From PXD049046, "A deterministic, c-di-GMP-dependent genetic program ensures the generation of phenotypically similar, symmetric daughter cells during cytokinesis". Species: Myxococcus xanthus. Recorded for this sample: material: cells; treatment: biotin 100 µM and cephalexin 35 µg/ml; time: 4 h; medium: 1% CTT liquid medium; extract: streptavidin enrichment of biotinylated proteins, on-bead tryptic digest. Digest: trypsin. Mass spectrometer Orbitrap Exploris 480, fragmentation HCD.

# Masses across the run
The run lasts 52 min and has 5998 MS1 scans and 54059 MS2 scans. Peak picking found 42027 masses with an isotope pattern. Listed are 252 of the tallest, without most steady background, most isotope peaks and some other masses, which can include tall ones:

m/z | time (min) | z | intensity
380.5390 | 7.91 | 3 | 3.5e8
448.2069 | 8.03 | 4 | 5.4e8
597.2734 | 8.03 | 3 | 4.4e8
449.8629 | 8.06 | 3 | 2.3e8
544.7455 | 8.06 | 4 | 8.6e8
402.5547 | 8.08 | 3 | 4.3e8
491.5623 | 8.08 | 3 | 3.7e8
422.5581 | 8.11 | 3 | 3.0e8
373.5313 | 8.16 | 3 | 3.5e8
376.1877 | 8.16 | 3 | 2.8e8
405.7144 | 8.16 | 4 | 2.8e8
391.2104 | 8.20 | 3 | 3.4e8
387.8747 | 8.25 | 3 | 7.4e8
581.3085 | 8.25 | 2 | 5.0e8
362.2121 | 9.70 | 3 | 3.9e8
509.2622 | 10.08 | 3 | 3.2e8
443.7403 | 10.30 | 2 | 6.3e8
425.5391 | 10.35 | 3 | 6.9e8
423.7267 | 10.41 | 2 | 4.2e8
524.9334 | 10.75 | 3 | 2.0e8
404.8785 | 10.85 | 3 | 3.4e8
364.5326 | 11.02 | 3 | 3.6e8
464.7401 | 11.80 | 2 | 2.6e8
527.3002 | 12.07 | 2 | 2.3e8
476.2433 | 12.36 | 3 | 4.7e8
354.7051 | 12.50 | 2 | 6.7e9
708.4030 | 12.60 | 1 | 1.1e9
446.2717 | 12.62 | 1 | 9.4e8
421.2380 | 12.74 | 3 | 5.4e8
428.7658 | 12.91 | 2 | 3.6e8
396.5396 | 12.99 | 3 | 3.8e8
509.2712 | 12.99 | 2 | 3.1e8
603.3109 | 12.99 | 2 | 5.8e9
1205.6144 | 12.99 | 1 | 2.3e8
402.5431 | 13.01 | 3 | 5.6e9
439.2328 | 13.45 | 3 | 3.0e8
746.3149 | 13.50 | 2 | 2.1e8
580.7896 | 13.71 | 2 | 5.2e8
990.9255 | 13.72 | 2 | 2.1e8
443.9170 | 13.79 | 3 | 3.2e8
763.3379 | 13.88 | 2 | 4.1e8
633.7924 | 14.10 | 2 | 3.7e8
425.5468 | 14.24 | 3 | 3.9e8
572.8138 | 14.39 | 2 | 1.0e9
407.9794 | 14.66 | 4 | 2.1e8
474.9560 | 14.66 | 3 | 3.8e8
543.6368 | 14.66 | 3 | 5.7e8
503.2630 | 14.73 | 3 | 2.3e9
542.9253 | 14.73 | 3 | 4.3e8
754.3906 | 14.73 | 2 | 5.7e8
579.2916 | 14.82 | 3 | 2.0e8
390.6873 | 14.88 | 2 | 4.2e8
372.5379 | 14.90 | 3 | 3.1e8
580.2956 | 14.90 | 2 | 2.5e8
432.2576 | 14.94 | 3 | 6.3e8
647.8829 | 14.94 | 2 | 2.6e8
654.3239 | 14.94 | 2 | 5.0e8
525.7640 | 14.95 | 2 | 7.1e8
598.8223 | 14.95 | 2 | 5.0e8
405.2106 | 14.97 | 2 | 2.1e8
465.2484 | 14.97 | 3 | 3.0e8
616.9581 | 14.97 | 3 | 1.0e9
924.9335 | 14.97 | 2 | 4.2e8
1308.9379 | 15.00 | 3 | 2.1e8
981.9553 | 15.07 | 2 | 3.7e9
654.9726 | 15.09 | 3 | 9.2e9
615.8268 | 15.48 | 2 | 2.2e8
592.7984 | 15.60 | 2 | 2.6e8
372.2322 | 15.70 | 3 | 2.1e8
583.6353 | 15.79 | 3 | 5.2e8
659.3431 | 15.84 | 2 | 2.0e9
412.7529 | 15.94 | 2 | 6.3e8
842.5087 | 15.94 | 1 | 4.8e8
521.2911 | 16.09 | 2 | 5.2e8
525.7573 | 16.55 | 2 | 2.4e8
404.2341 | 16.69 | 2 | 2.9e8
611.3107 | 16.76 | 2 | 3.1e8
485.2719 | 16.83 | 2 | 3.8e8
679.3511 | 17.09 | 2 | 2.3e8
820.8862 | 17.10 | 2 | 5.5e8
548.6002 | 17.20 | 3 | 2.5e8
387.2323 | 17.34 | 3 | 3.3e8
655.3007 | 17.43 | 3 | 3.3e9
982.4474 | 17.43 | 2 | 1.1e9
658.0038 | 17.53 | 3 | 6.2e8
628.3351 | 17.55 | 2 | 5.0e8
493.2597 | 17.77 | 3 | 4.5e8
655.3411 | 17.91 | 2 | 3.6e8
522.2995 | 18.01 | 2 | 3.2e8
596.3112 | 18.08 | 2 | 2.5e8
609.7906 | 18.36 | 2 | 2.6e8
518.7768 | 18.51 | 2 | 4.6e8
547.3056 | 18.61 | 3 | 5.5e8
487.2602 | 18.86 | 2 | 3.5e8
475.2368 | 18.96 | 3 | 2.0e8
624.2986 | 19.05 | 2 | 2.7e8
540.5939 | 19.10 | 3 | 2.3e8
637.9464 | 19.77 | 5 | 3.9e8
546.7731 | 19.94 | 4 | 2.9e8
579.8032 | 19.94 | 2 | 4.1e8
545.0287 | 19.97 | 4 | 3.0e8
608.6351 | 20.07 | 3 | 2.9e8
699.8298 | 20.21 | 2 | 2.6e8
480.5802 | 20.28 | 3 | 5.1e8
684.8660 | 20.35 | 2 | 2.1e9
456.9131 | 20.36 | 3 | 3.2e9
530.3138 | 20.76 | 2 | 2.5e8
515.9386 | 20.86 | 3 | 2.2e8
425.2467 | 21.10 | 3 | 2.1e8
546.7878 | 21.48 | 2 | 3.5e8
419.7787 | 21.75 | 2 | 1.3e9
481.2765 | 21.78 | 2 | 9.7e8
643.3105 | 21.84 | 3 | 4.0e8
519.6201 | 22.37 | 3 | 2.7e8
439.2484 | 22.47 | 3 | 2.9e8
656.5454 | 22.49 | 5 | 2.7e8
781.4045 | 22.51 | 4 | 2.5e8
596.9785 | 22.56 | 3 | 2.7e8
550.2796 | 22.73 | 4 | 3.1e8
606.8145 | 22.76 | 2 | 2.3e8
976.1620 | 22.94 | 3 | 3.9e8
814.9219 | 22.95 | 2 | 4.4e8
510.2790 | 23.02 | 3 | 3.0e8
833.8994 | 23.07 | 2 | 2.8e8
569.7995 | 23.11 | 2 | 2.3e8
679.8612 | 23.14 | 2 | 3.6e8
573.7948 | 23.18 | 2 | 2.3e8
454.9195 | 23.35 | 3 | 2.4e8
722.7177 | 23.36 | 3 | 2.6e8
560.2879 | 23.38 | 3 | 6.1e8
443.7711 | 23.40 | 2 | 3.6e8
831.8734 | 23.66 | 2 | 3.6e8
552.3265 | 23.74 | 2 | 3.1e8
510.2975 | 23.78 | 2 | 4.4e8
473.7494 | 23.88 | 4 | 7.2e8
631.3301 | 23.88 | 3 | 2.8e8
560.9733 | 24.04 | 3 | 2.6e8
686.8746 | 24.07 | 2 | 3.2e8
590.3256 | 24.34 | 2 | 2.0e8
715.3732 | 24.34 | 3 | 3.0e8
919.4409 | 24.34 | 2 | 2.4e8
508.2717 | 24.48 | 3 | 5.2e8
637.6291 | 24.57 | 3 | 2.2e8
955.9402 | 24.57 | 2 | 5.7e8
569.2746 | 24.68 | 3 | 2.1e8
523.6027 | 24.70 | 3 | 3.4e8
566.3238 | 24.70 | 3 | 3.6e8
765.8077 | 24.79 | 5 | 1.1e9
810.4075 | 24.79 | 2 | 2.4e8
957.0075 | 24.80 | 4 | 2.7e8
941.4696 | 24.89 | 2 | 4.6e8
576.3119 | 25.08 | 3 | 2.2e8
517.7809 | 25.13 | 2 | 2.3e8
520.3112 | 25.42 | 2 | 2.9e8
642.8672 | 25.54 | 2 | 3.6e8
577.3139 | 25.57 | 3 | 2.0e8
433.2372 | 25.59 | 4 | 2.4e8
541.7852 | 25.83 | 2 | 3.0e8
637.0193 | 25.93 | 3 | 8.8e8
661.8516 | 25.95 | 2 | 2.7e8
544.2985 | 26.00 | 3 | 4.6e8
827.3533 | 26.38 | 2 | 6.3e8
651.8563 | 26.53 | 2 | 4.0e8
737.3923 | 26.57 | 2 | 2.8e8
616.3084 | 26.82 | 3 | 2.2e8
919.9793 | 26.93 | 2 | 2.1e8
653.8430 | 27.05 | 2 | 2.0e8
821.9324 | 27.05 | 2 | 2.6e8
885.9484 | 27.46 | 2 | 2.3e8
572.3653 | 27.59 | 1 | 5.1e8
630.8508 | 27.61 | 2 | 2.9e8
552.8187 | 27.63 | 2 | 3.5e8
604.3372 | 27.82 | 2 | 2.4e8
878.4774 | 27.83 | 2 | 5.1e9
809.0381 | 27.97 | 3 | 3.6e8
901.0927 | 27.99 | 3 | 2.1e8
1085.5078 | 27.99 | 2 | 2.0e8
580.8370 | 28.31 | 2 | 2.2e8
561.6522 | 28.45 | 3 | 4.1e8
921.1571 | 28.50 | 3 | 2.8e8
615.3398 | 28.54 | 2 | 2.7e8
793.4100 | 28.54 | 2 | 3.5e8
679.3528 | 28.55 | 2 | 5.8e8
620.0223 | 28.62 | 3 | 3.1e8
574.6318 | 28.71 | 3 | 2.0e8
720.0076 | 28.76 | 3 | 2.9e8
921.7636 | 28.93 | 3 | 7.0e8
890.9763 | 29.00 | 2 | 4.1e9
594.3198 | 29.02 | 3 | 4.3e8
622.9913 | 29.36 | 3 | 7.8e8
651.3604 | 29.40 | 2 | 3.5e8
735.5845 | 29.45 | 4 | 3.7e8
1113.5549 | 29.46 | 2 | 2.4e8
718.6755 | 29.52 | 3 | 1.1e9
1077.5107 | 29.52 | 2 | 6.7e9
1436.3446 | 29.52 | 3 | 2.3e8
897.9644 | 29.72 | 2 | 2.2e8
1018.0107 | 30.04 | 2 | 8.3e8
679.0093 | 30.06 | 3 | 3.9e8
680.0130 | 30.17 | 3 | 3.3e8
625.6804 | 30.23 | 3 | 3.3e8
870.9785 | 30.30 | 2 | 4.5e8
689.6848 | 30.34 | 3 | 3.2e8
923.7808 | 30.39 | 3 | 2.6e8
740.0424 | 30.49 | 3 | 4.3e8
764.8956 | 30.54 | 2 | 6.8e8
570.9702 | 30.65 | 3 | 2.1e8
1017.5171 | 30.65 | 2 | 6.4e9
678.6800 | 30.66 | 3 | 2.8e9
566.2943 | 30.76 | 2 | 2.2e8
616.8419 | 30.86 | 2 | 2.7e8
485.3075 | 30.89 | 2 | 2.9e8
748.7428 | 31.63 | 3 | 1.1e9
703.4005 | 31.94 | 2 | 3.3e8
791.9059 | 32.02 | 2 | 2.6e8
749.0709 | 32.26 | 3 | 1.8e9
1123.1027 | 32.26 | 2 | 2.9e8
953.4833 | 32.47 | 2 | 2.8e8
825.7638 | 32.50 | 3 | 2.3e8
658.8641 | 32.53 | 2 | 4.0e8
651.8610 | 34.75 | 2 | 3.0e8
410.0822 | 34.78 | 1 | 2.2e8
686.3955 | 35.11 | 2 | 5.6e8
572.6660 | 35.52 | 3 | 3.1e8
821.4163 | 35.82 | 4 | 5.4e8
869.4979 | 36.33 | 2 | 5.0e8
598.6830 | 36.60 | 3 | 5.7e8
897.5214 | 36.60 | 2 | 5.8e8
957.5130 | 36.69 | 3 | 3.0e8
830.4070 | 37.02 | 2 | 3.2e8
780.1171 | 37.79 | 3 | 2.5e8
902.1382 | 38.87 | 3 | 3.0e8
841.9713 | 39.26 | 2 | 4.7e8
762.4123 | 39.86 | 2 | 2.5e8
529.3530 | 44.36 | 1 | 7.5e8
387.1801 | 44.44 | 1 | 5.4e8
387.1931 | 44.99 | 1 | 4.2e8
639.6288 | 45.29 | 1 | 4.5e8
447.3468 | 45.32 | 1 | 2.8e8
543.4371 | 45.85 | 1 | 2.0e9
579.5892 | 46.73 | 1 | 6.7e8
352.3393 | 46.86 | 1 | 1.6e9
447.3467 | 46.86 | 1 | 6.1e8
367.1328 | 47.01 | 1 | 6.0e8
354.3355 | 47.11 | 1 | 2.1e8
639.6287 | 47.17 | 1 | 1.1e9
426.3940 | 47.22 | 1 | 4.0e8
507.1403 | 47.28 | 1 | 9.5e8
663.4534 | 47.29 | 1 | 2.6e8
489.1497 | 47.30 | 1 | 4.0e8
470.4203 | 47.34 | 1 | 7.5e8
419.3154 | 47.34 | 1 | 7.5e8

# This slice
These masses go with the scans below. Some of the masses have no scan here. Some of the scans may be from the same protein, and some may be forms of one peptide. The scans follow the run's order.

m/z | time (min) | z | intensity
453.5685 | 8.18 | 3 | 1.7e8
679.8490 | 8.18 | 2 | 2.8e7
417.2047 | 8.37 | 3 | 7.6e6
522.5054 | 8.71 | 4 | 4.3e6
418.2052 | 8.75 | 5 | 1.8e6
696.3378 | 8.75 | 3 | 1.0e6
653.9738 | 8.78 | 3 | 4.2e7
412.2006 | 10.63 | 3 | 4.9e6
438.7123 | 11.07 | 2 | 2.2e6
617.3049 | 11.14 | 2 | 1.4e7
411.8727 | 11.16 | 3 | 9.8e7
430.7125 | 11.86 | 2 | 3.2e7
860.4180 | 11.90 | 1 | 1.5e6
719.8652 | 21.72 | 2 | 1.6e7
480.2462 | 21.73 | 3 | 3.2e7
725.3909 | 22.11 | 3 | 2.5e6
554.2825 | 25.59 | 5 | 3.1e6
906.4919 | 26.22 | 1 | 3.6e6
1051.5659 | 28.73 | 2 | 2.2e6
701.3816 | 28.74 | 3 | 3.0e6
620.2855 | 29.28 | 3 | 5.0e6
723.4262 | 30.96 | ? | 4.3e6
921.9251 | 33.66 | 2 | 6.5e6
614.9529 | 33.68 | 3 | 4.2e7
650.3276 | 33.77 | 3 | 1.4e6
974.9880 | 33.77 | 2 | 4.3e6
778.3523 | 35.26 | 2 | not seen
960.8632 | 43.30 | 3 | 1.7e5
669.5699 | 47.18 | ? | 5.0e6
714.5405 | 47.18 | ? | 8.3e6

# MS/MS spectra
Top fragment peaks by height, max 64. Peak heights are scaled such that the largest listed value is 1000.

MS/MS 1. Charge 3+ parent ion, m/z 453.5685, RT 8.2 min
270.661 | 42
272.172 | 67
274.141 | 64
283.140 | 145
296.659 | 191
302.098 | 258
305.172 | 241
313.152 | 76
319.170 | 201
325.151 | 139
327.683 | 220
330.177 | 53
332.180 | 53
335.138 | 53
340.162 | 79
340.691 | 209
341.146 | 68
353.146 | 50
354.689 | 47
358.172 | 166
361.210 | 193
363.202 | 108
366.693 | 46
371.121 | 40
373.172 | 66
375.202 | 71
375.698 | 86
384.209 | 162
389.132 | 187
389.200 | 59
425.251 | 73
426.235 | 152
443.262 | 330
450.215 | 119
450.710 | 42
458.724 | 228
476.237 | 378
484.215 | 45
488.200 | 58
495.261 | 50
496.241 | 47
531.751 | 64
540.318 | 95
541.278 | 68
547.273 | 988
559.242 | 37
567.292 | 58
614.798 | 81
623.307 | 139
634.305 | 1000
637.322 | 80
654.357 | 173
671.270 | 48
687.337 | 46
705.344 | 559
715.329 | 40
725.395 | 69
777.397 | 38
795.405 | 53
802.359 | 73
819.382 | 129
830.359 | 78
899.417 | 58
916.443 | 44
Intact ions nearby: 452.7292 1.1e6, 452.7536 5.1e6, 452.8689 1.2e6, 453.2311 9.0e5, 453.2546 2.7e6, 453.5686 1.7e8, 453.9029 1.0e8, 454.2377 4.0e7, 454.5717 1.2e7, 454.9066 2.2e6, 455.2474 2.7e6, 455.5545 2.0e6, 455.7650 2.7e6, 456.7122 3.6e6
Fragment ions: 634.305 = y6+, 547.273 = y5+, 705.344 = y7+, 476.237 = y4+, 443.262 = b4+, 302.098 = internal-ADD, 458.724 = y9++, 327.683 = b6++, 319.170 = b6-NH3++, 361.210 = y3+, 389.132 = internal-SADD, 654.357 = b6+, 426.235 = b4-NH3+, 283.140 = internal-PNA, 623.307 = y12++, 819.382 = y8+, 363.202 = b7++, 540.318 = b5+, 614.798 = y12-NH3++, 425.251 = b4-H2O+, 802.359 = y8-NH3+, 725.395 = b7+, 274.141 = y5++, 899.417 = y9-NH3+, 330.177 = internal-KSN, 795.405 = b8-NH3+, 354.689 = b7-NH3++, 687.337 = y7-H2O+, 916.443 = y9+, 270.661 = b5++
Peptide: LKSNPNASADDVK
Certainty: very strong, 99%
Protein: Uncharacterized protein (HNV28_20635, A0A7Y4IJZ3)

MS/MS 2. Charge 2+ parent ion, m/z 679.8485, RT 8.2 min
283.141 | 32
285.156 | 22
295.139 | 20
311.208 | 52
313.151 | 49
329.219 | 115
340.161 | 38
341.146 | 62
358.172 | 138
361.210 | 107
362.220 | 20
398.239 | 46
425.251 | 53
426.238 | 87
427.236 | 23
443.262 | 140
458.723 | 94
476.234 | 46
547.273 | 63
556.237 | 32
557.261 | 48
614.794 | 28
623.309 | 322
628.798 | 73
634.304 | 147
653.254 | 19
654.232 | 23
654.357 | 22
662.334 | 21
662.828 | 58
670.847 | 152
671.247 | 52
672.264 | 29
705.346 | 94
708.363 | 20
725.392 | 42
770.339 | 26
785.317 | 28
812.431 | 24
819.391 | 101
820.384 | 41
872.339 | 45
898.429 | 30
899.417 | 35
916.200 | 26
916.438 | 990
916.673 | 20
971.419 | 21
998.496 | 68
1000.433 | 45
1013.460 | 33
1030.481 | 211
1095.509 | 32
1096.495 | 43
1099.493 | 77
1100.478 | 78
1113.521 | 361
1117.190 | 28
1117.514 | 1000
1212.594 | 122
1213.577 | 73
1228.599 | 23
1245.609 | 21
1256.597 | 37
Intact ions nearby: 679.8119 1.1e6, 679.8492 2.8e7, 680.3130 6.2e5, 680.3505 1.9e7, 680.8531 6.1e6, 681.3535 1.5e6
The same neutral mass as scan 1, in a different charge state and at about the same time. Recurring here: that scan's y4+, y5+, y6+, y7+, y8+, y9+, y9++ and y12++.
Fragment ions: 1117.514 = y11+, 916.438 = y9+, 1113.521 = b11+, 623.309 = y12++, 1030.481 = y10+, 670.847 = p-H2O++, 634.304 = y6+, 443.262 = b4+, 1212.594 = b12+, 329.219 = b3+, 361.210 = y3+, 819.391 = y8+, 458.723 = y9++, 705.346 = y7+, 426.238 = b4-NH3+, 1100.478 = y11-NH3+, 1099.493 = y11-H2O+, 998.496 = b10+, 547.273 = y5+, 425.251 = b4-H2O+, 311.208 = b3-H2O+, 557.261 = b11++, 476.234 = y4+, 1096.495 = b11-NH3+, 725.392 = b7+, 899.417 = y9-NH3+, 1013.460 = y10-NH3+, 283.141 = internal-PNA, 556.237 = internal-PNASAD, 1095.509 = b11-H2O+, 898.429 = y9-H2O+, 614.794 = y12-NH3++, 812.431 = b8+, 654.357 = b6+, 1245.609 = y12+, 708.363 = b7-NH3+
Peptide: LKSNPNASADDVK
Certainty: very strong, 99%
Protein: Uncharacterized protein (HNV28_20635, A0A7Y4IJZ3)

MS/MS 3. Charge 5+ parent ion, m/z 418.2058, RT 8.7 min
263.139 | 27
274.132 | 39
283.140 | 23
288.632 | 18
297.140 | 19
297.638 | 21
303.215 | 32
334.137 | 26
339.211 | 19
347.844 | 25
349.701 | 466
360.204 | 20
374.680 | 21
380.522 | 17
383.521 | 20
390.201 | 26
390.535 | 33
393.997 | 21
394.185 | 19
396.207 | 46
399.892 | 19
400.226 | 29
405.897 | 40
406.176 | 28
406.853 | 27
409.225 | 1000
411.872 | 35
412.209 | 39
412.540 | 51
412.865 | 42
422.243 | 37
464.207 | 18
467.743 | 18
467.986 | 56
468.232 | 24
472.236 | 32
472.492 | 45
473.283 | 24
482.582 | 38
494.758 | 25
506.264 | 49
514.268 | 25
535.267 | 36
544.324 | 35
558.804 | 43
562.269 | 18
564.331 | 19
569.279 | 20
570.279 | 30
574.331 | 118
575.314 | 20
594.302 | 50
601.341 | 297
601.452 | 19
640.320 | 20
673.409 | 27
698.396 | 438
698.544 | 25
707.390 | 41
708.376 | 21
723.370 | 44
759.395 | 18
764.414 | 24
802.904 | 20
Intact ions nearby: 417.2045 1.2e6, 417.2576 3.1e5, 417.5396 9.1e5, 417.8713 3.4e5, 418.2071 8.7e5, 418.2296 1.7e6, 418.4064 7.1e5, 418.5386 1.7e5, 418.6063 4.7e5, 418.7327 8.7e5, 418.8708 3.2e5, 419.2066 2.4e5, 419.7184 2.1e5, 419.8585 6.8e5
Fragment ions: 506.264 = y14+++, 723.370 = y13++, 558.804 = y10++, 405.897 = y11+++, 482.582 = y13+++, 535.267 = y15+++, 494.758 = y9++, 764.414 = y7+, 564.331 = y5+
Peptide: SNPNASADDVKSHAESTTKK
Certainty: strong, 90%
Protein: Uncharacterized protein (HNV28_20635, A0A7Y4IJZ3)
Another precursor seems to contribute: HPGAIGQR/2 at m/z 418.23, with 473.283 = y4+, 544.324 = y5+, 601.341 = y6+, 698.396 = y7+

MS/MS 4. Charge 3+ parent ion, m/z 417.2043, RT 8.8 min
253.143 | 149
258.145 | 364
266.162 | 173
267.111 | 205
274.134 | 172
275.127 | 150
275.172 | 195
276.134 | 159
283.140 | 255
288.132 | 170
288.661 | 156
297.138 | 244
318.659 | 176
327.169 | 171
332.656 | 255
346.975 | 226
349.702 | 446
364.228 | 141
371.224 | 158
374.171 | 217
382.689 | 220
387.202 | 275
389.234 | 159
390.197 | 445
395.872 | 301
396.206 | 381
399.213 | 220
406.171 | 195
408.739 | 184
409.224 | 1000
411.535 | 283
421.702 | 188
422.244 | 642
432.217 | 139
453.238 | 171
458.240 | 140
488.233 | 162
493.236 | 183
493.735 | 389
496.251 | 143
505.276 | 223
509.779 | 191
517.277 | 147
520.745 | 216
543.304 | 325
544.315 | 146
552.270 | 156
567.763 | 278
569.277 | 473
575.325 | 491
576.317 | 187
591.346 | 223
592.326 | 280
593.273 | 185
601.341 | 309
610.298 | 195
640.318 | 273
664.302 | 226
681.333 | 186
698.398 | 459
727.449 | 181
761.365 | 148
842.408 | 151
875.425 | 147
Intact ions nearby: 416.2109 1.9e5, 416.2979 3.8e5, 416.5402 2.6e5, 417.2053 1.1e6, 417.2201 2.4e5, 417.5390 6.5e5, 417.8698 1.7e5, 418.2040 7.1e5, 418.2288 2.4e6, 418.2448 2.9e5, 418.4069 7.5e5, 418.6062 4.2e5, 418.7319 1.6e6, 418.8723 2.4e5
Fragment ions: 422.244 = y3+, 569.277 = y4+, 396.206 = p-CH4SO+++ isotope, 258.145 = y2-NH3+, 395.872 = p-CH4SO+++, 411.535 = p-NH3+++, 640.318 = y5+, 332.656 = b6-NH3++, 297.138 = b5-NH3++, 664.302 = b6-NH3+, 505.276 = y4-CH4SO+, 406.171 = b7-NH3++, 610.298 = b5+, 275.172 = y2+, 576.317 = y5-CH4SO+, 681.333 = b6+, 593.273 = b5-NH3+, 266.162 = b2+, 496.251 = b4+
Peptide: KHETNAM(ox)FQK
Certainty: very strong, 99%
Protein: Uncharacterized protein (HNV28_20635, A0A7Y4IJZ3)

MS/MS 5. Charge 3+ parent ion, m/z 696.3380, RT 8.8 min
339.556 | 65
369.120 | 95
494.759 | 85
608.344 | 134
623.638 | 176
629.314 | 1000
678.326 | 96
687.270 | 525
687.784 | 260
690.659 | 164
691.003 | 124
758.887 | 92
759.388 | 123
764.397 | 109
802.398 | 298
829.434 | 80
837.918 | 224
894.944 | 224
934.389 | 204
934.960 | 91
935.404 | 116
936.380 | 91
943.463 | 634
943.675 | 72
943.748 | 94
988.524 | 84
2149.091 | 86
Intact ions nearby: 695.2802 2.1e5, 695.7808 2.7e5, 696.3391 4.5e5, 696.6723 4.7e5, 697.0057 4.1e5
Fragment ions: 629.314 = y18+++, 943.463 = y18++, 802.398 = y15++, 837.918 = y16++, 894.944 = y17++, 690.659 = p-NH3+++, 608.344 = y11++, 759.388 = y14++ isotope, 758.887 = y14++, 934.960 = y18-NH3++, 494.759 = y9++, 988.524 = y9+
Peptide: SNPNASADDVKSHAESTTKK
Certainty: strong, 90%
Protein: Uncharacterized protein (HNV28_20635, A0A7Y4IJZ3)

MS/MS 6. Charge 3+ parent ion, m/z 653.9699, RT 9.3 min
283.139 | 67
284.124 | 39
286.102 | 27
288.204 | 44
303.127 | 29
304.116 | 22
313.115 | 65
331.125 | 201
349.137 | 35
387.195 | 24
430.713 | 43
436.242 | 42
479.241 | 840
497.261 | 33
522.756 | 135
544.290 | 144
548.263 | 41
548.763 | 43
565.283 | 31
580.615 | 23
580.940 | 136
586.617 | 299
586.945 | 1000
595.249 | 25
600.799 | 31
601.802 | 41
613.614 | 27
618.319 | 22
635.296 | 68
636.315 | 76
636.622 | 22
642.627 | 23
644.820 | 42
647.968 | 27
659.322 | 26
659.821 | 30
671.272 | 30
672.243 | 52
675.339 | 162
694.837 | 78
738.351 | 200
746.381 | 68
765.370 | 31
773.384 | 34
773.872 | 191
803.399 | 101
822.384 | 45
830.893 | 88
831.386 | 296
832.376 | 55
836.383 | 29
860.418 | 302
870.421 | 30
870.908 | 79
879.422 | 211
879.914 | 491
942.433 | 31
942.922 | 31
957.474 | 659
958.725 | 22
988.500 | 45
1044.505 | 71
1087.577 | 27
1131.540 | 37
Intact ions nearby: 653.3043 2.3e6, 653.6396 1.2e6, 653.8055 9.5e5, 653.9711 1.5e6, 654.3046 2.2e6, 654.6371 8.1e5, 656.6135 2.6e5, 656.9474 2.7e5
Against scan 5, this peptide measures about 127.10 Da lighter. Moved by the same mass, divided by the ion's charge: scan 5's y17++ to 831.386 (y16++ here), y18++ to 879.914 (y17++ here), y18+++ to 586.945 (y17+++ here).
Fragment ions: 586.945 = y17+++, 879.914 = y17++, 860.418 = y8+, 831.386 = y16++, 738.351 = y14++, 773.872 = y15++, 544.290 = y10++, 870.908 = y17-H2O++, 694.837 = y13++, 636.315 = y6+, 822.384 = y16-H2O++, 988.500 = y9+, 430.713 = y8++, 436.242 = y4+, 548.263 = y5-NH3+, 601.802 = y11++, 284.124 = internal-PN(deam)A, 773.384 = y7+, 765.370 = y15-NH3++, 565.283 = y5+, 659.821 = y12++ isotope, 1087.577 = y10+, 647.968 = p-H2O+++, 659.322 = y12++, 387.195 = y7++, 618.319 = y6-H2O+
Peptide: SNPN(deam)ASADDVKSHAESTTK
Certainty: moderate, 70%
Other possibilities: SN(deam)PNASADDVKSHAESTTK - very weak, 20%; SNPNASADDVKSHAESTTK selected as M+1 - very weak, 5%
Protein: Uncharacterized protein (HNV28_20635, A0A7Y4IJZ3)

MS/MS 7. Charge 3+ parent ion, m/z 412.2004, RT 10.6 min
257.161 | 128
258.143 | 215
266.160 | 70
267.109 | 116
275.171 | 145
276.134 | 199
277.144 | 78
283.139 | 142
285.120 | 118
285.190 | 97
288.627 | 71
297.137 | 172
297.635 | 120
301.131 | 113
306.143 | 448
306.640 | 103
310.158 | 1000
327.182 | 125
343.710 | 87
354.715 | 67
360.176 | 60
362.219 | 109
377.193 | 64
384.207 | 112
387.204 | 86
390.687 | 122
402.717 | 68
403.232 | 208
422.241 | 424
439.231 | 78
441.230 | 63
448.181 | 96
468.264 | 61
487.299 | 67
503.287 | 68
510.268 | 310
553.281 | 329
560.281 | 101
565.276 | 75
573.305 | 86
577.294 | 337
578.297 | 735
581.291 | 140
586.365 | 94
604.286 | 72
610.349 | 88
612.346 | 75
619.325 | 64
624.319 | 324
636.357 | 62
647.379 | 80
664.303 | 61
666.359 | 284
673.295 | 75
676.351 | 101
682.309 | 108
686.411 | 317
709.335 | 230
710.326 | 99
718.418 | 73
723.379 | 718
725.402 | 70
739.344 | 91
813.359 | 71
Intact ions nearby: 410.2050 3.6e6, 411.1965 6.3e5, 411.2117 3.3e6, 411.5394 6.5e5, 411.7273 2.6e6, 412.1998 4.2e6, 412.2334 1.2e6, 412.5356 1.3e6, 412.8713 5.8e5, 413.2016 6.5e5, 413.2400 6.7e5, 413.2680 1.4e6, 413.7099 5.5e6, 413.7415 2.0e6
Against scan 4, this peptide measures about 15.01 Da lighter. Recurring here: that scan's b2+, y2+ and y3+.
Fragment ions: 306.143 = b5++, 422.241 = y3+, 553.281 = y4+, 624.319 = y5+, 258.143 = y2-NH3+, 297.137 = b5-H2O++, 275.171 = y2+, 257.161 = y2-H2O+, 682.309 = b6+, 739.344 = y6+, 277.144 = y4++, 813.359 = b7+, 266.160 = b2+, 377.193 = b3-H2O+, 664.303 = b6-H2O+
Peptide: KHETN(deam)AMFQK
Certainty: very strong, 99%
Protein: Uncharacterized protein (HNV28_20635, A0A7Y4IJZ3)

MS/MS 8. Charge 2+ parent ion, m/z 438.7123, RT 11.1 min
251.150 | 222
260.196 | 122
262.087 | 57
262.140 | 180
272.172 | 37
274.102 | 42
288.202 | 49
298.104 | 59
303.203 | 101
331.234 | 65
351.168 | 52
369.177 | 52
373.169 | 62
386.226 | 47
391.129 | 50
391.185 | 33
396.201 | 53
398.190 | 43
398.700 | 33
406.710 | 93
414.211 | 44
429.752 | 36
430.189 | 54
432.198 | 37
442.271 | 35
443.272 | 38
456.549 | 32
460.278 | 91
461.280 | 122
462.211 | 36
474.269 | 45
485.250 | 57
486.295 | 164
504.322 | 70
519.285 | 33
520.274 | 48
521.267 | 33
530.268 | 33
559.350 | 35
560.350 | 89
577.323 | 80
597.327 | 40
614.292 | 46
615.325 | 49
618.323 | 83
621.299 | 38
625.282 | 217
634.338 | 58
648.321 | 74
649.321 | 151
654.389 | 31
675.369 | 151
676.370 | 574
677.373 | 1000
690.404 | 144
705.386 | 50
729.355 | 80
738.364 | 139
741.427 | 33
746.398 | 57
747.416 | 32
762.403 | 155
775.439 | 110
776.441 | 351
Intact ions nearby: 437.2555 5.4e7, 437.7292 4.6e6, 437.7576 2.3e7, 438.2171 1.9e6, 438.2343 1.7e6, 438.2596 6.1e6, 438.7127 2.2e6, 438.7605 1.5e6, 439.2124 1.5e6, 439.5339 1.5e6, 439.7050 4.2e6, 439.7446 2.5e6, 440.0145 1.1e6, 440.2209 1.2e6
Fragment ions: 486.295 = y4+, 260.196 = y2+, 406.710 = p-CH4SO++, 262.087 = b2+, 430.189 = p-NH3++, 391.129 = b3+, 615.325 = y5+, 597.327 = y5-H2O+
Peptide: M(ox)NEPEIK
Certainty: strong, 85%
Protein: Uncharacterized protein (HNV28_20635, A0A7Y4IJZ3)
Another precursor seems to contribute: HIYAEDK/2 at m/z 438.22, with 251.150 = b2+, 262.140 = y2+, 391.185 = y3+, 414.211 = b3+, 485.250 = b4+, 614.292 = b5+, 625.282 = y5+, 738.364 = y6+

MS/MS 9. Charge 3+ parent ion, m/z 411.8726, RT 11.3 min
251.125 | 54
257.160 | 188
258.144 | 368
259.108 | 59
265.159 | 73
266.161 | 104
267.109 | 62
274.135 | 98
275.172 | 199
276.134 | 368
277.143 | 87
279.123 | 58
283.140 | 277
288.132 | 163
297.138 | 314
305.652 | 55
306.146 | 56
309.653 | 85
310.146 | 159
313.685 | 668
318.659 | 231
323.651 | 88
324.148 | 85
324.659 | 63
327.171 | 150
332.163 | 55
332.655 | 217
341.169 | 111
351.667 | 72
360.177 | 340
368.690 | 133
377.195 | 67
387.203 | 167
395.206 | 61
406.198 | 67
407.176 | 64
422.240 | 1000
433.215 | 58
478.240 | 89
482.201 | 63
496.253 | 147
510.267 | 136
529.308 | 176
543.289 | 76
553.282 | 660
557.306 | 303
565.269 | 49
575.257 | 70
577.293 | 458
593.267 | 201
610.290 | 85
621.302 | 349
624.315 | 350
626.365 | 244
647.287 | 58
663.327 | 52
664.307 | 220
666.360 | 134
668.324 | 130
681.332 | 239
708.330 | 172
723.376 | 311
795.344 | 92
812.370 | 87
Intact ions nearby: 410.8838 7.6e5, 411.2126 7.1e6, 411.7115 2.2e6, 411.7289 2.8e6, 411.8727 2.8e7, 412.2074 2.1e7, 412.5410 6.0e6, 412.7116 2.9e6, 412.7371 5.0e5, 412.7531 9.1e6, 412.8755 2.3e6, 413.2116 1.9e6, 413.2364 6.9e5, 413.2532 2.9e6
Against scan 7, this peptide measures about 0.98 Da lighter. The peaks in common include scan 7's b2+, y2+, y3+, y4+, y4++ and y5+. Shifted by that mass, divided by the ion's charge: scan 7's b5++ to 305.652, b6+ to 681.332, b7+ to 812.370.
Fragment ions: 422.240 = y3+, 553.282 = y4+, 276.134 = internal-FQ, 258.144 = y2-NH3+, 624.315 = y5+, 297.138 = b5-NH3++, 681.332 = b6+, 664.307 = b6-NH3+, 332.655 = b6-NH3++, 593.267 = b5-NH3+, 275.172 = y2+, 257.160 = y2-H2O+, 496.253 = b4+, 341.169 = b6++, 266.161 = b2+, 795.344 = b7-NH3+, 478.240 = b4-H2O+, 277.143 = y4++, 812.370 = b7+, 610.290 = b5+, 406.198 = p-NH3+++, 377.195 = b3-H2O+, 407.176 = internal-MFQ, 482.201 = internal-HETN, 267.109 = internal-HE, 395.206 = b3+, 305.652 = b5++, 332.163 = b6-H2O++, 663.327 = b6-H2O+
Peptide: KHETNAMFQK
Certainty: very strong, 99%
Protein: Uncharacterized protein (HNV28_20635, A0A7Y4IJZ3)

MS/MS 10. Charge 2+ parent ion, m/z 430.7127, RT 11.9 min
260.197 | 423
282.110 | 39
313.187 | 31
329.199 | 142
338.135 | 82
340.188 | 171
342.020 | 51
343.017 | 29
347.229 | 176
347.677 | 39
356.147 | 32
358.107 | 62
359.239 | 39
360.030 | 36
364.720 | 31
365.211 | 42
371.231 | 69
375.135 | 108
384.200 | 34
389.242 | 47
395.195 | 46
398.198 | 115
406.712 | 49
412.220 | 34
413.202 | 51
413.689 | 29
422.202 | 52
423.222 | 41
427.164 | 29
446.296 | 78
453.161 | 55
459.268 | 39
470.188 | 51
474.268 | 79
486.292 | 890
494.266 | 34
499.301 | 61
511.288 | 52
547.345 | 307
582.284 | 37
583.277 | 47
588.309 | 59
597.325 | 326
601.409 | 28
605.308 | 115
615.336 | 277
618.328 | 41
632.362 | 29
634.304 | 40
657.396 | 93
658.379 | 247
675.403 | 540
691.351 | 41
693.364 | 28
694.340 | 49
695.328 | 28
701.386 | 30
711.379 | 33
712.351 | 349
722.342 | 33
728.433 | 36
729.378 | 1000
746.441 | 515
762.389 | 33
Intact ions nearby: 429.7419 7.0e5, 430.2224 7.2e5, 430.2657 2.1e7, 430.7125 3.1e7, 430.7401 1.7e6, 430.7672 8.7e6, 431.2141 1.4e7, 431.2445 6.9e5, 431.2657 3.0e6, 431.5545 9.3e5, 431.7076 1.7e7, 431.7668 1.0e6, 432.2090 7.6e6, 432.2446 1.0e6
Against scan 8, this peptide measures about 16.00 Da lighter. Recurring here: scan 8's y2+, y4+ and y5+. Shifted by that mass: that scan's b3+ to 375.135.
Fragment ions: 729.378 = y6+, 486.292 = y4+, 260.197 = y2+, 712.351 = y6-NH3+, 597.325 = y5-H2O+, 615.336 = y5+, 340.188 = internal-PEI, 375.135 = b3+, 338.135 = internal-EPE-H2O, 371.231 = y3-H2O+, 358.107 = b3-NH3+, 422.202 = p-NH3++, 470.188 = internal-NEPE, 389.242 = y3+, 356.147 = internal-EPE
Peptide: MNEPEIK
Certainty: very strong, 99%
Protein: Uncharacterized protein (HNV28_20635, A0A7Y4IJZ3)
Another precursor seems to contribute: LAQTVTVK/2 at m/z 430.27, with 313.187 = b3+, 347.229 = y3+, 446.296 = y4+, 547.345 = y5+, 675.403 = y6+, 746.441 = y7+

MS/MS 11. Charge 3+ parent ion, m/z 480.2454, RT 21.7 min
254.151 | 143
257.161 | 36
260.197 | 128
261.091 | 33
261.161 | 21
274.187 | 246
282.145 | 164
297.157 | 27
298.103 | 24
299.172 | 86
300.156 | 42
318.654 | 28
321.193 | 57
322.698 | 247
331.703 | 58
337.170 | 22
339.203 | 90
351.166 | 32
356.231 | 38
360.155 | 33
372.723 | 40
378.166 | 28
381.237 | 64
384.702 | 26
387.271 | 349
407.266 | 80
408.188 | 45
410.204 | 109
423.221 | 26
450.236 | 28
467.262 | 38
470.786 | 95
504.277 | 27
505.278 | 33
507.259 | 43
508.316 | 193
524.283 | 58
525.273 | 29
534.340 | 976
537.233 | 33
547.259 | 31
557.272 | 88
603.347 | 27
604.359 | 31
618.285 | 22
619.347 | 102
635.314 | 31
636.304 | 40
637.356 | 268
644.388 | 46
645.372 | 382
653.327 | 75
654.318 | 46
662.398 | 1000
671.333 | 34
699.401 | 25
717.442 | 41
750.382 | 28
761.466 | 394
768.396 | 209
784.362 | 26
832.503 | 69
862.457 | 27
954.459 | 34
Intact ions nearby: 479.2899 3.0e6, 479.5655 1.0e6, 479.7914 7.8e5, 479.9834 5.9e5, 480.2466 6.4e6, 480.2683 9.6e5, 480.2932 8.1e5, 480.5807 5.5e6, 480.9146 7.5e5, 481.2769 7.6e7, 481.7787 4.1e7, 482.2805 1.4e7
Fragment ions: 637.356 = y5+, 768.396 = y6+, 508.316 = y4+, 260.197 = y2+, 619.347 = y5-H2O+, 339.203 = b3-H2O+, 407.266 = y3+, 653.327 = b6-H2O+, 524.283 = b5-H2O+, 467.262 = b4-H2O+, 356.231 = internal-KVQ, 671.333 = b6+, 954.459 = y8+, 360.155 = internal-ETF-H2O, 750.382 = y6-H2O+, 378.166 = internal-ETF, 784.362 = b7-H2O+, 384.702 = y6++
Peptide: EKVQGEMETFLK
Certainty: very strong, 99%
Protein: Uncharacterized protein (HNV28_20635, A0A7Y4IJZ3)

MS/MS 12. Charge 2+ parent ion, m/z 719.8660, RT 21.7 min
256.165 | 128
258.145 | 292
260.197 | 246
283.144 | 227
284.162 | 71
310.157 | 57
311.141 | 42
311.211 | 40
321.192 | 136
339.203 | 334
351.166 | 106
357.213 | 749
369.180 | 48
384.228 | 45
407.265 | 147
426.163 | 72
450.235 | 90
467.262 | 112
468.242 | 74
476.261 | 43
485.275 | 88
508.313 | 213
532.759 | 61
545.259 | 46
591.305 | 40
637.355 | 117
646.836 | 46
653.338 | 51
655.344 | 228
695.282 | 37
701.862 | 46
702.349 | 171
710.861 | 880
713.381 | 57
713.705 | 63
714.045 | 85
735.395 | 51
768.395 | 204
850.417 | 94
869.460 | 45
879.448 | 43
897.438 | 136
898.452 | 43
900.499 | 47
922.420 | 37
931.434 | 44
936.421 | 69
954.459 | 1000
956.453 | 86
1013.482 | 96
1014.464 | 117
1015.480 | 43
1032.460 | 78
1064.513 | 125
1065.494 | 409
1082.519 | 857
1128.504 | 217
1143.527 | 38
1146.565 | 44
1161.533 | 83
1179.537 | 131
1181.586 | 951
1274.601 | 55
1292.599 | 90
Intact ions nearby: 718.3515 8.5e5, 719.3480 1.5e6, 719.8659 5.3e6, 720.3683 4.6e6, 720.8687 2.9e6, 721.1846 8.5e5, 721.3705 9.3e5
The same neutral mass as scan 11, at another charge and at about the same time. Shared peaks include scan 11's y2+, y3+, y4+, y5+, y6+ and y8+.
Fragment ions: 954.459 = y8+, 1181.586 = y10+, 710.861 = p-H2O++, 1082.519 = y9+, 357.213 = b3+, 1065.494 = y9-NH3+, 339.203 = b3-H2O+, 258.145 = b2+, 260.197 = y2+, 655.344 = y11++, 508.313 = y4+, 768.395 = y6+, 407.265 = y3+, 897.438 = y7+, 1179.537 = b10+, 1064.513 = y9-H2O+, 1014.464 = b9-H2O+, 637.355 = y5+, 467.262 = b4-H2O+, 485.275 = b4+, 1161.533 = b10-H2O+, 1032.460 = b9+, 468.242 = b4-NH3+, 532.759 = y9-H2O++, 1274.601 = b11-H2O+, 646.836 = y11-NH3++
Peptide: EKVQGEMETFLK
Certainty: very strong, 99%
Protein: Uncharacterized protein (HNV28_20635, A0A7Y4IJZ3)

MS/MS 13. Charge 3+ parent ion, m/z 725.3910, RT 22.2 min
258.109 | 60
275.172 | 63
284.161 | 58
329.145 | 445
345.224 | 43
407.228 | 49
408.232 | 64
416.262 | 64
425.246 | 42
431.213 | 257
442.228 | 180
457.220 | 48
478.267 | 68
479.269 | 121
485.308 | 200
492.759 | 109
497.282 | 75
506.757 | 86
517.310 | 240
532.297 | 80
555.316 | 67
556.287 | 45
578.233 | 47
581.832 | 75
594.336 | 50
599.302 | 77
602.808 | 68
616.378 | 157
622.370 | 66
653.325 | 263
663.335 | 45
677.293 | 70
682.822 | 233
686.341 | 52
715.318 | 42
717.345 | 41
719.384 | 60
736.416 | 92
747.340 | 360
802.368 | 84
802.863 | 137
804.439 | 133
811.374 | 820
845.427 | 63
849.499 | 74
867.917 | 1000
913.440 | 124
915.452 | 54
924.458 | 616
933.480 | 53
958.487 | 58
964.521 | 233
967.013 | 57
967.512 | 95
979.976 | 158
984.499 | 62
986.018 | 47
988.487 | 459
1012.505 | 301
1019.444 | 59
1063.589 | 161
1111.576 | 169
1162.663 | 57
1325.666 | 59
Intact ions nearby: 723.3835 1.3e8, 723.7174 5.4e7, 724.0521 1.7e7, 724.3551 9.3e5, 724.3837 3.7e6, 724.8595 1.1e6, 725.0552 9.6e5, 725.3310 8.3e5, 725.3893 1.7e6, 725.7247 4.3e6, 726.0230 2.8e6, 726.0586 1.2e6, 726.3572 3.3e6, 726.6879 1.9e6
Fragment ions: 1012.505 = b9+, 964.521 = y9+, 485.308 = y5+, 1111.576 = b10+, 1063.589 = y10+, 913.440 = b8+, 967.512 = y18++ isotope, 736.416 = y7+, 506.757 = b9++, 532.297 = y10++, 581.832 = y11++, 849.499 = y8+, 622.370 = y6+, 275.172 = y3+, 845.427 = b15++, 719.384 = p-H2O+++, 1325.666 = b12+, 958.487 = y18-NH3++, 967.013 = y18++, 1162.663 = y11+, 457.220 = b8++, 986.018 = b18++, 556.287 = b10++, 663.335 = b12++, 425.246 = y8++
Peptide: IQEVRDDGVVVDLNHPLAGK
Certainty: very strong, 99%
Protein: Peptidyl-prolyl cis-trans isomerase (slyD, Q1D9P9)
Another precursor seems to contribute: AEQLLQEC(cam)RDEGMVTAIGR/3 at m/z 726.02, with 329.145 = b3+, 345.224 = y3+, 416.262 = y4+, 442.228 = b4+, 517.310 = y5+, 555.316 = b5+, 616.378 = y6+, 804.439 = y8+, 933.480 = y9+

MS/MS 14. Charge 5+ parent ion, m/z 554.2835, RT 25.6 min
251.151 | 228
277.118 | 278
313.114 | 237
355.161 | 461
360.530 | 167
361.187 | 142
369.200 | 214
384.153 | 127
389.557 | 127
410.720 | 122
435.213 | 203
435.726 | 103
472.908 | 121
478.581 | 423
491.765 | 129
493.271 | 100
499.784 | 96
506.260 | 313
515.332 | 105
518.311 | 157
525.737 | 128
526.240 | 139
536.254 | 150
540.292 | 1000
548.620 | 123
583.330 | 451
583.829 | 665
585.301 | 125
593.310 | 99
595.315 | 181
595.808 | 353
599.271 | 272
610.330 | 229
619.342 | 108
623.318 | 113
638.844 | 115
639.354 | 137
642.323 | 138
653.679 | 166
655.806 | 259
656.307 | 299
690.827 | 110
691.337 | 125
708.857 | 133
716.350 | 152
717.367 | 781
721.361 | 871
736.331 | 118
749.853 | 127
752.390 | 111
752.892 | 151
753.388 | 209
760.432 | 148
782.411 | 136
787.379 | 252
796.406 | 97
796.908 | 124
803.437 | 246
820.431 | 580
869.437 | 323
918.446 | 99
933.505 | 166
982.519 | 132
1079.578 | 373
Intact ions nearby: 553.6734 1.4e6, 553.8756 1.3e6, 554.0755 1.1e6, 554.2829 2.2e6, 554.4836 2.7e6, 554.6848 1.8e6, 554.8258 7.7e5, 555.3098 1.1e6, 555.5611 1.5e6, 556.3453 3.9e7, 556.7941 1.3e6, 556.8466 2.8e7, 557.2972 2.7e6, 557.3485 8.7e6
Fragment ions: 540.292 = y9++, 721.361 = b7+, 717.367 = y12++, 820.431 = b8+, 355.161 = internal-PEQ, 478.581 = y12+++, 1079.578 = y9+, 595.808 = y10-NH3++, 869.437 = y7+, 506.260 = y4+, 251.151 = b2+, 369.200 = y3+, 753.388 = y13++ isotope, 595.315 = y10-H2O++, 360.530 = y9+++, 933.505 = b9+, 752.892 = y13++, 361.187 = b7++, 782.411 = y6+, 708.857 = y12-NH3++, 982.519 = y8+, 491.765 = y8++, 796.908 = y14++ isotope, 410.720 = b8++, 623.318 = b12-H2O++, 619.342 = y5+, 593.310 = b6+, 796.406 = y14++
Peptide: LHLGDGQVIDQSAPEQPLSYLHGHR
Certainty: very strong, 99%
Protein: Peptidyl-prolyl cis-trans isomerase (slyD, Q1D9P9)

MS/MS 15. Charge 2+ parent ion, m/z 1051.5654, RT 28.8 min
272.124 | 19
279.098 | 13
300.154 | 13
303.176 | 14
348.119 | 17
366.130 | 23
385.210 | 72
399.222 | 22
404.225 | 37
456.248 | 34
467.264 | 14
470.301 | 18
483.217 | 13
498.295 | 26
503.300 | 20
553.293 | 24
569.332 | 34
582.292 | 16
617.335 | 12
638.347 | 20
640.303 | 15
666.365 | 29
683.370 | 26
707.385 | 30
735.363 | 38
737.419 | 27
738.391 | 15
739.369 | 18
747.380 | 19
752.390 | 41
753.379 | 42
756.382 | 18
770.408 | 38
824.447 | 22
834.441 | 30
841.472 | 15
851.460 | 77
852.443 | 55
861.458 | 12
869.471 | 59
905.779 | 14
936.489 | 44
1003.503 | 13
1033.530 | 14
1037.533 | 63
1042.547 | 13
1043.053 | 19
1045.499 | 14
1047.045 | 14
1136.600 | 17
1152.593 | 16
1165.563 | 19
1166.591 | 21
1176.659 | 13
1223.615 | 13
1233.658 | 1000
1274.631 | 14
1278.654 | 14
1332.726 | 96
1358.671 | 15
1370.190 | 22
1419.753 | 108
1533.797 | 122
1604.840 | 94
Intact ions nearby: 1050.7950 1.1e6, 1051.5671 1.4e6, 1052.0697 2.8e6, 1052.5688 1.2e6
Fragment ions: 1233.658 = y11+, 1533.797 = y14+, 1419.753 = y13+, 1332.726 = y12+, 1604.840 = y15+, 851.460 = b9-H2O+, 385.210 = b4+, 1037.533 = y9+, 869.471 = b9+, 852.443 = b9-NH3+, 936.489 = y8+, 753.379 = b8-NH3+, 752.390 = b8-H2O+, 770.408 = b8+, 404.225 = y3+, 569.332 = b6+, 707.385 = y6+, 683.370 = b7+, 498.295 = b5+, 399.222 = internal-VDLA, 503.300 = y4+, 1043.053 = p-NH3++, 272.124 = internal-GVD, 470.301 = a5+, 1136.600 = y10+, 841.472 = a9+, 303.176 = y2+, 1042.547 = p-H2O++, 300.154 = internal-DLA, 617.335 = y11++
Peptide: IGVDLANSVPVTTQGFVTQR
Certainty: very strong, 99%
Protein: LysM domain protein (MXAN_3001, Q1D813)

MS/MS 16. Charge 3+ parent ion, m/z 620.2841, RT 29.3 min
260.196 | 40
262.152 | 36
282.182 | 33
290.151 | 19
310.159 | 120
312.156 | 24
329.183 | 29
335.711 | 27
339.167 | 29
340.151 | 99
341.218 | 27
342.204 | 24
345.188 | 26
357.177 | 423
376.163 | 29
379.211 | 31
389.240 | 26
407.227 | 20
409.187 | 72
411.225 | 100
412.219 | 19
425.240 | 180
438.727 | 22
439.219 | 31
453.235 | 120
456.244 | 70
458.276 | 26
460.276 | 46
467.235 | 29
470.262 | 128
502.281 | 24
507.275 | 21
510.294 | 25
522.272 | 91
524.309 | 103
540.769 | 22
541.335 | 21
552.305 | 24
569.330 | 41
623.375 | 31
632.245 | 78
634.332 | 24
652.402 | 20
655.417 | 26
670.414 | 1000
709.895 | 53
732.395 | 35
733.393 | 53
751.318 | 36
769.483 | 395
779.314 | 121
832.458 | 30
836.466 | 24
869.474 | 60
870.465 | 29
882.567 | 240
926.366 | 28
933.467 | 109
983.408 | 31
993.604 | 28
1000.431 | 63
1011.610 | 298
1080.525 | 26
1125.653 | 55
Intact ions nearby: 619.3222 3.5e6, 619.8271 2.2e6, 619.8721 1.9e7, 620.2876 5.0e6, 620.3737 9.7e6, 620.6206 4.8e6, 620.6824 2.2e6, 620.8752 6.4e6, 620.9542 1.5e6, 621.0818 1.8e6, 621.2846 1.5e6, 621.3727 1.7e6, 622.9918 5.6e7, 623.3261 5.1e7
Fragment ions: 779.314 = b6+, 933.467 = y6+, 522.272 = y4+, 632.245 = b5+, 409.187 = y3+, 751.318 = a6+, 262.152 = y2+, 983.408 = b8+, 467.235 = y6++, 345.188 = y3-CH4SO+, 458.276 = y4-CH4SO+, 1080.525 = y7+, 438.727 = y5++, 540.769 = y7++
Peptide: MRDDNFFGK(bio)LM(ox)SR
Certainty: weak, 40%
Protein: Uncharacterized protein (HNV28_20635, A0A7Y4IJZ3), if the peptide is right

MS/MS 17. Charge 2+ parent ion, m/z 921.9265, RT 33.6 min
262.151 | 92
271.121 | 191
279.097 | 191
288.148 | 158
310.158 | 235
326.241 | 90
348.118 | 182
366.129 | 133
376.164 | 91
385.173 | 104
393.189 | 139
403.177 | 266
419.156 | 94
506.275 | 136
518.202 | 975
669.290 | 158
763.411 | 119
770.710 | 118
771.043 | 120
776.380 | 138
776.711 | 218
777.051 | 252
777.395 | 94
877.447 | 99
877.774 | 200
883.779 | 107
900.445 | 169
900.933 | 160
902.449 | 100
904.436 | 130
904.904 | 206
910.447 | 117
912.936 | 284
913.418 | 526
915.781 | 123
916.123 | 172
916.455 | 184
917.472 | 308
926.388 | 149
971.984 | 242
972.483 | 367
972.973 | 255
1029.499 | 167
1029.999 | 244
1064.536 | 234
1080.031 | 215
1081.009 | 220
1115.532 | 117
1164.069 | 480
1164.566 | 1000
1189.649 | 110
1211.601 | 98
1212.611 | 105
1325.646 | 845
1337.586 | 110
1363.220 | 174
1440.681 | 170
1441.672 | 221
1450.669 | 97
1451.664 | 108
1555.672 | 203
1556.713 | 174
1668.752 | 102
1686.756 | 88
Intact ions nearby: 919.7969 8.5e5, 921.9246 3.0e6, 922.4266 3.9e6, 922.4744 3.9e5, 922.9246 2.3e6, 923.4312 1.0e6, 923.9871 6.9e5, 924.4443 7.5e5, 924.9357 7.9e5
Fragment ions: 518.202 = b4+, 1325.646 = y9+, 913.418 = p-NH3++, 917.472 = y6+, 912.936 = p-H2O++, 403.177 = b3+, 1064.536 = y7+, 1441.672 = y10+ isotope, 271.121 = b2-NH3+, 1440.681 = y10+, 900.445 = y6-NH3+, 288.148 = b2+, 669.290 = b9++, 926.388 = b7+, 393.189 = y3+, 506.275 = y4+, 1337.586 = b9+, 1451.664 = b10+ isotope, 1212.611 = y8+ isotope, 385.173 = b3-H2O+, 1668.752 = b12+, 1211.601 = y8+, 1450.669 = b10+, 262.151 = y2+, 376.164 = y3-NH3+
Peptide: MRDDNFFGK(bio)LMSR
Certainty: strong, 90%
Protein: Uncharacterized protein (HNV28_20635, A0A7Y4IJZ3)

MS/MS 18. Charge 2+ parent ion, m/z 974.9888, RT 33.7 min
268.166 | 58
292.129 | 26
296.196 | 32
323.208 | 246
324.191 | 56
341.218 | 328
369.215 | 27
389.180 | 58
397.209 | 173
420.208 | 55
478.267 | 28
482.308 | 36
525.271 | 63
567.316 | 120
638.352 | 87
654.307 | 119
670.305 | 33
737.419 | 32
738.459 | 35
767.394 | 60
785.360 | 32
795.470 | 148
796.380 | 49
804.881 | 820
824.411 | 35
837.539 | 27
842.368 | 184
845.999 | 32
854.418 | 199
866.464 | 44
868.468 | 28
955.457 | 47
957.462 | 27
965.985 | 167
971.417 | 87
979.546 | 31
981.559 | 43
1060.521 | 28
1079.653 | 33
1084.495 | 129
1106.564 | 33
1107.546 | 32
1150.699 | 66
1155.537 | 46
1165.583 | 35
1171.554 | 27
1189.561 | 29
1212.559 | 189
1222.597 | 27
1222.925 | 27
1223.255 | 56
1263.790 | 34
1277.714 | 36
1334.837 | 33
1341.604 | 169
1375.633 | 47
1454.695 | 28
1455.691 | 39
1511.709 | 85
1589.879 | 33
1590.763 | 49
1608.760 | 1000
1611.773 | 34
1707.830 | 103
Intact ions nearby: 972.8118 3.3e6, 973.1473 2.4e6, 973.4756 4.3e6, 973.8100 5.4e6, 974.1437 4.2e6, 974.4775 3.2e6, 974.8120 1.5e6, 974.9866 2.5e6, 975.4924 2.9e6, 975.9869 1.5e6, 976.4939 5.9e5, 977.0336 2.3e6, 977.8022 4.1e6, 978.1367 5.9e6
Fragment ions: 1608.760 = y16+, 804.881 = y16++, 341.218 = b3+, 323.208 = b3-H2O+, 854.418 = y17++, 1212.559 = y12+, 842.368 = y8+, 397.209 = internal-PGLE, 1341.604 = y13+, 965.985 = p-H2O++, 1084.495 = y10+, 654.307 = y6+, 1707.830 = y17+, 971.417 = y9+, 1511.709 = y15+, 525.271 = internal-PGLEGA, 268.166 = internal-PGL, 324.191 = b3-NH3+, 420.208 = y4+, 1590.763 = y16-H2O+, 796.380 = y16-NH3++, 1155.537 = y11+, 1455.691 = y14+ isotope, 785.360 = y7+, 737.419 = b7+, 1454.695 = y14+, 478.267 = b5-NH3+, 292.129 = internal-SFG
Peptide: QIVPGLEGALEGMSFGESK
Certainty: very strong, 99%
Protein: Peptidyl-prolyl cis-trans isomerase (slyD, Q1D9P9)

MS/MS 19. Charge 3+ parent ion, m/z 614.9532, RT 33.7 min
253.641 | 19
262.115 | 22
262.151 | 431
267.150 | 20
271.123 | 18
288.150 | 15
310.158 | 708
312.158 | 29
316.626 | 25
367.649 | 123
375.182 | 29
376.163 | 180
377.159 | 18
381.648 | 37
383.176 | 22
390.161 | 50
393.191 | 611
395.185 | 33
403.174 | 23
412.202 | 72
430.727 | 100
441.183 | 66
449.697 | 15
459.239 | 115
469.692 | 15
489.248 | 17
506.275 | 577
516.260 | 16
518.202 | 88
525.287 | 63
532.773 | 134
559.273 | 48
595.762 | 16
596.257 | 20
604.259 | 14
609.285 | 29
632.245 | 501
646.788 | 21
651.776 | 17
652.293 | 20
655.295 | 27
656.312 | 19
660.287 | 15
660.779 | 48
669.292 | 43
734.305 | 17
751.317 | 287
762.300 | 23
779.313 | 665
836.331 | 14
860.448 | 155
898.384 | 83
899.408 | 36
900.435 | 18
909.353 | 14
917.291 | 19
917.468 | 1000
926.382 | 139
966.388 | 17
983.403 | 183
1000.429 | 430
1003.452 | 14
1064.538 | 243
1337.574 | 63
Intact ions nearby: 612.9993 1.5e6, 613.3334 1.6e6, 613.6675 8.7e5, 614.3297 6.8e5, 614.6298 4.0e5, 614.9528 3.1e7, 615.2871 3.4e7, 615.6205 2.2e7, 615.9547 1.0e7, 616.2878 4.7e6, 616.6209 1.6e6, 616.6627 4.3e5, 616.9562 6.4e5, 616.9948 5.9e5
The same neutral mass as scan 17, in a different charge state and at about the same time. The peaks in common include that scan's b7+, b9+, b9++, y2+, y3+, y4+, y6+ and y7+.
Fragment ions: 917.468 = y6+, 779.313 = b6+, 393.191 = y3+, 506.275 = y4+, 632.245 = b5+, 262.151 = y2+, 751.317 = a6+, 1064.538 = y7+, 983.403 = b8+, 376.163 = y3-NH3+, 860.448 = y5+, 926.382 = b7+, 532.773 = y7++, 459.239 = y6++, 430.727 = y5++, 518.202 = b4+, 898.384 = a7+, 412.202 = internal-GK(bio), 1337.574 = b9+, 525.287 = internal-GK(bio)L, 390.161 = b6++, 559.273 = internal-FGK(bio), 660.779 = b9-NH3++, 669.292 = b9++, 381.648 = b6-NH3++, 375.182 = a3+, 316.626 = b5++, 403.174 = b3+, 253.641 = y4++, 271.123 = b2-NH3+, 900.435 = y6-NH3+, 489.248 = y4-NH3+, 660.287 = b9-H2O++, 288.150 = b2+, 909.353 = b7-NH3+
Peptide: MRDDNFFGK(bio)LMSR
Certainty: strong, 90%
Protein: Uncharacterized protein (HNV28_20635, A0A7Y4IJZ3)

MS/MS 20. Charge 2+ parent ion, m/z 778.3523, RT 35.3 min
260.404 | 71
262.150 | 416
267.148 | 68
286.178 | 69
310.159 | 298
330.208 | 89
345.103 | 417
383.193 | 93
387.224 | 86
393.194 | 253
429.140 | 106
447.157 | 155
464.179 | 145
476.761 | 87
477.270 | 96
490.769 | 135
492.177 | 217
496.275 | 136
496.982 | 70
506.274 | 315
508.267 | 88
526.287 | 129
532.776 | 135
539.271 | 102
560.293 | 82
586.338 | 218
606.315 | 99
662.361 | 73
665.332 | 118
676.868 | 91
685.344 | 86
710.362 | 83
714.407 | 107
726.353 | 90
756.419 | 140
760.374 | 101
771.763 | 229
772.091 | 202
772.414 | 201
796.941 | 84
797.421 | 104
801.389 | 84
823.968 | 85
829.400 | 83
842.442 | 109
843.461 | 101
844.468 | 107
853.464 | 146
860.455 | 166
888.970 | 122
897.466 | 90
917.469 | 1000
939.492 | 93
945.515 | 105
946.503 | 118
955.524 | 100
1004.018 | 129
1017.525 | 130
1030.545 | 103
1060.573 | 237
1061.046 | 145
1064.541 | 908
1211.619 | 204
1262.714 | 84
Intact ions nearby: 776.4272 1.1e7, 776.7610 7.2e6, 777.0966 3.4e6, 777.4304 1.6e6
Relative to scan 19, the neutral mass is about 287.15 Da lighter. Shared peaks include scan 19's y2+, y3+, y4+, y5+, y6+, y7+ and y7++. Shifted by that mass: scan 19's b5+ to 345.103 (b3+ here), b6+ to 492.177 (b4+ here).
Fragment ions: 917.469 = y6+, 1064.541 = y7+, 345.103 = b3+, 262.150 = y2+, 506.274 = y4+, 393.194 = y3+, 492.177 = b4+, 1211.619 = y8+, 860.455 = y5+, 464.179 = a4+, 532.776 = y7++, 842.442 = y5-H2O+, 606.315 = y8++
Peptide: DDNFFGK(bio)LMSR
Certainty: strong, 90%
Protein: Uncharacterized protein (HNV28_20635, A0A7Y4IJZ3)

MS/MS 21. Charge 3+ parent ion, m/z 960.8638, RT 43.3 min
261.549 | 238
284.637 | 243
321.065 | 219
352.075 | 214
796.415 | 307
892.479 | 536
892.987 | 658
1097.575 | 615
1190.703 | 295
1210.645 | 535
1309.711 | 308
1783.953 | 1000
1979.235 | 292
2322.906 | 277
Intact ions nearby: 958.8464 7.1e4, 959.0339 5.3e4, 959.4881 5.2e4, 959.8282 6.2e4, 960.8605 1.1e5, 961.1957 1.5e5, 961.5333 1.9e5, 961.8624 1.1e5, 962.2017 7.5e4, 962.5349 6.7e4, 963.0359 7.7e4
Fragment ions: 1783.953 = y16+, 892.987 = y16++ isotope, 1097.575 = y10+, 892.479 = y16++, 1210.645 = y11+, 1309.711 = y12+, 796.415 = b8-H2O+
Peptide: QVDGTVITALVPYLTVLGENHSIVVDK
Certainty: weak, 60%
Protein: LysM domain protein (MXAN_3001, Q1D813), if the peptide is right

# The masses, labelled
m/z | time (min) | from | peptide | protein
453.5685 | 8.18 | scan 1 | LKSNPNASADDVK | Uncharacterized protein (A0A7Y4IJZ3)
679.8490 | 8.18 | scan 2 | LKSNPNASADDVK | Uncharacterized protein (A0A7Y4IJZ3)
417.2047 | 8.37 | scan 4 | KHETNAM(ox)FQK | Uncharacterized protein (A0A7Y4IJZ3)
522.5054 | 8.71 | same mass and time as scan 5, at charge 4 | SNPNASADDVKSHAESTTKK | Uncharacterized protein (A0A7Y4IJZ3)
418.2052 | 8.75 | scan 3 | SNPNASADDVKSHAESTTKK | Uncharacterized protein (A0A7Y4IJZ3)
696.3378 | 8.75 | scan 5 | SNPNASADDVKSHAESTTKK | Uncharacterized protein (A0A7Y4IJZ3)
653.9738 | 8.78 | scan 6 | SNPN(deam)ASADDVKSHAESTTK (modification uncertain) | Uncharacterized protein (A0A7Y4IJZ3)
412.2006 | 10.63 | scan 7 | KHETN(deam)AMFQK | Uncharacterized protein (A0A7Y4IJZ3)
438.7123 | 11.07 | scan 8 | M(ox)NEPEIK | Uncharacterized protein (A0A7Y4IJZ3)
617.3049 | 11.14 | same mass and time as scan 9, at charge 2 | KHETNAMFQK | Uncharacterized protein (A0A7Y4IJZ3)
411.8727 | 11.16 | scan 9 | KHETNAMFQK | Uncharacterized protein (A0A7Y4IJZ3)
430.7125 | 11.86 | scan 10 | MNEPEIK | Uncharacterized protein (A0A7Y4IJZ3)
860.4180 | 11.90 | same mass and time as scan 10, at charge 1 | MNEPEIK | Uncharacterized protein (A0A7Y4IJZ3)
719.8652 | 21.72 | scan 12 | EKVQGEMETFLK | Uncharacterized protein (A0A7Y4IJZ3)
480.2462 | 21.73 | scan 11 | EKVQGEMETFLK | Uncharacterized protein (A0A7Y4IJZ3)
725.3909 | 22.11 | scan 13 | IQEVRDDGVVVDLNHPLAGK | slyD
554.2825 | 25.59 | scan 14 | LHLGDGQVIDQSAPEQPLSYLHGHR | slyD
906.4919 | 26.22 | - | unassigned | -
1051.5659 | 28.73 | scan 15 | IGVDLANSVPVTTQGFVTQR | LysM domain protein (Q1D813)
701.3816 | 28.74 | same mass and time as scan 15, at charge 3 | IGVDLANSVPVTTQGFVTQR | LysM domain protein (Q1D813)
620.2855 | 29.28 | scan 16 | MRDDNFFGK(bio)LM(ox)SR (only a guess) | Uncharacterized protein (A0A7Y4IJZ3), if the peptide is right
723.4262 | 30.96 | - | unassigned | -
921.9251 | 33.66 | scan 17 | MRDDNFFGK(bio)LMSR | Uncharacterized protein (A0A7Y4IJZ3)
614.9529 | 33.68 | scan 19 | MRDDNFFGK(bio)LMSR | Uncharacterized protein (A0A7Y4IJZ3)
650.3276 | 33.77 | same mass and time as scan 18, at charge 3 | QIVPGLEGALEGMSFGESK | slyD
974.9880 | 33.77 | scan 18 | QIVPGLEGALEGMSFGESK | slyD
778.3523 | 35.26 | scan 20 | DDNFFGK(bio)LMSR | Uncharacterized protein (A0A7Y4IJZ3)
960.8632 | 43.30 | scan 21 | QVDGTVITALVPYLTVLGENHSIVVDK (uncertain) | LysM domain protein (Q1D813), if the peptide is right
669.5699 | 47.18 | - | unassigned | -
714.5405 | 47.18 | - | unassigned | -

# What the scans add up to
- Scans 1, 2, 3, 4, 5, 6, 7, 8, 9, 10, 11, 12, 17, 19 and 20: 8 peptides of Uncharacterized protein (HNV28_20635, A0A7Y4IJZ3). These scans cover residues 39-45 and 61-114 of its 125 residues. Scan 16 may belong here too.
- Scans 13, 14 and 18: 3 peptides of Peptidyl-prolyl cis-trans isomerase (slyD, Q1D9P9). These scans cover residues 15-58 and 109-128 of its 161 residues.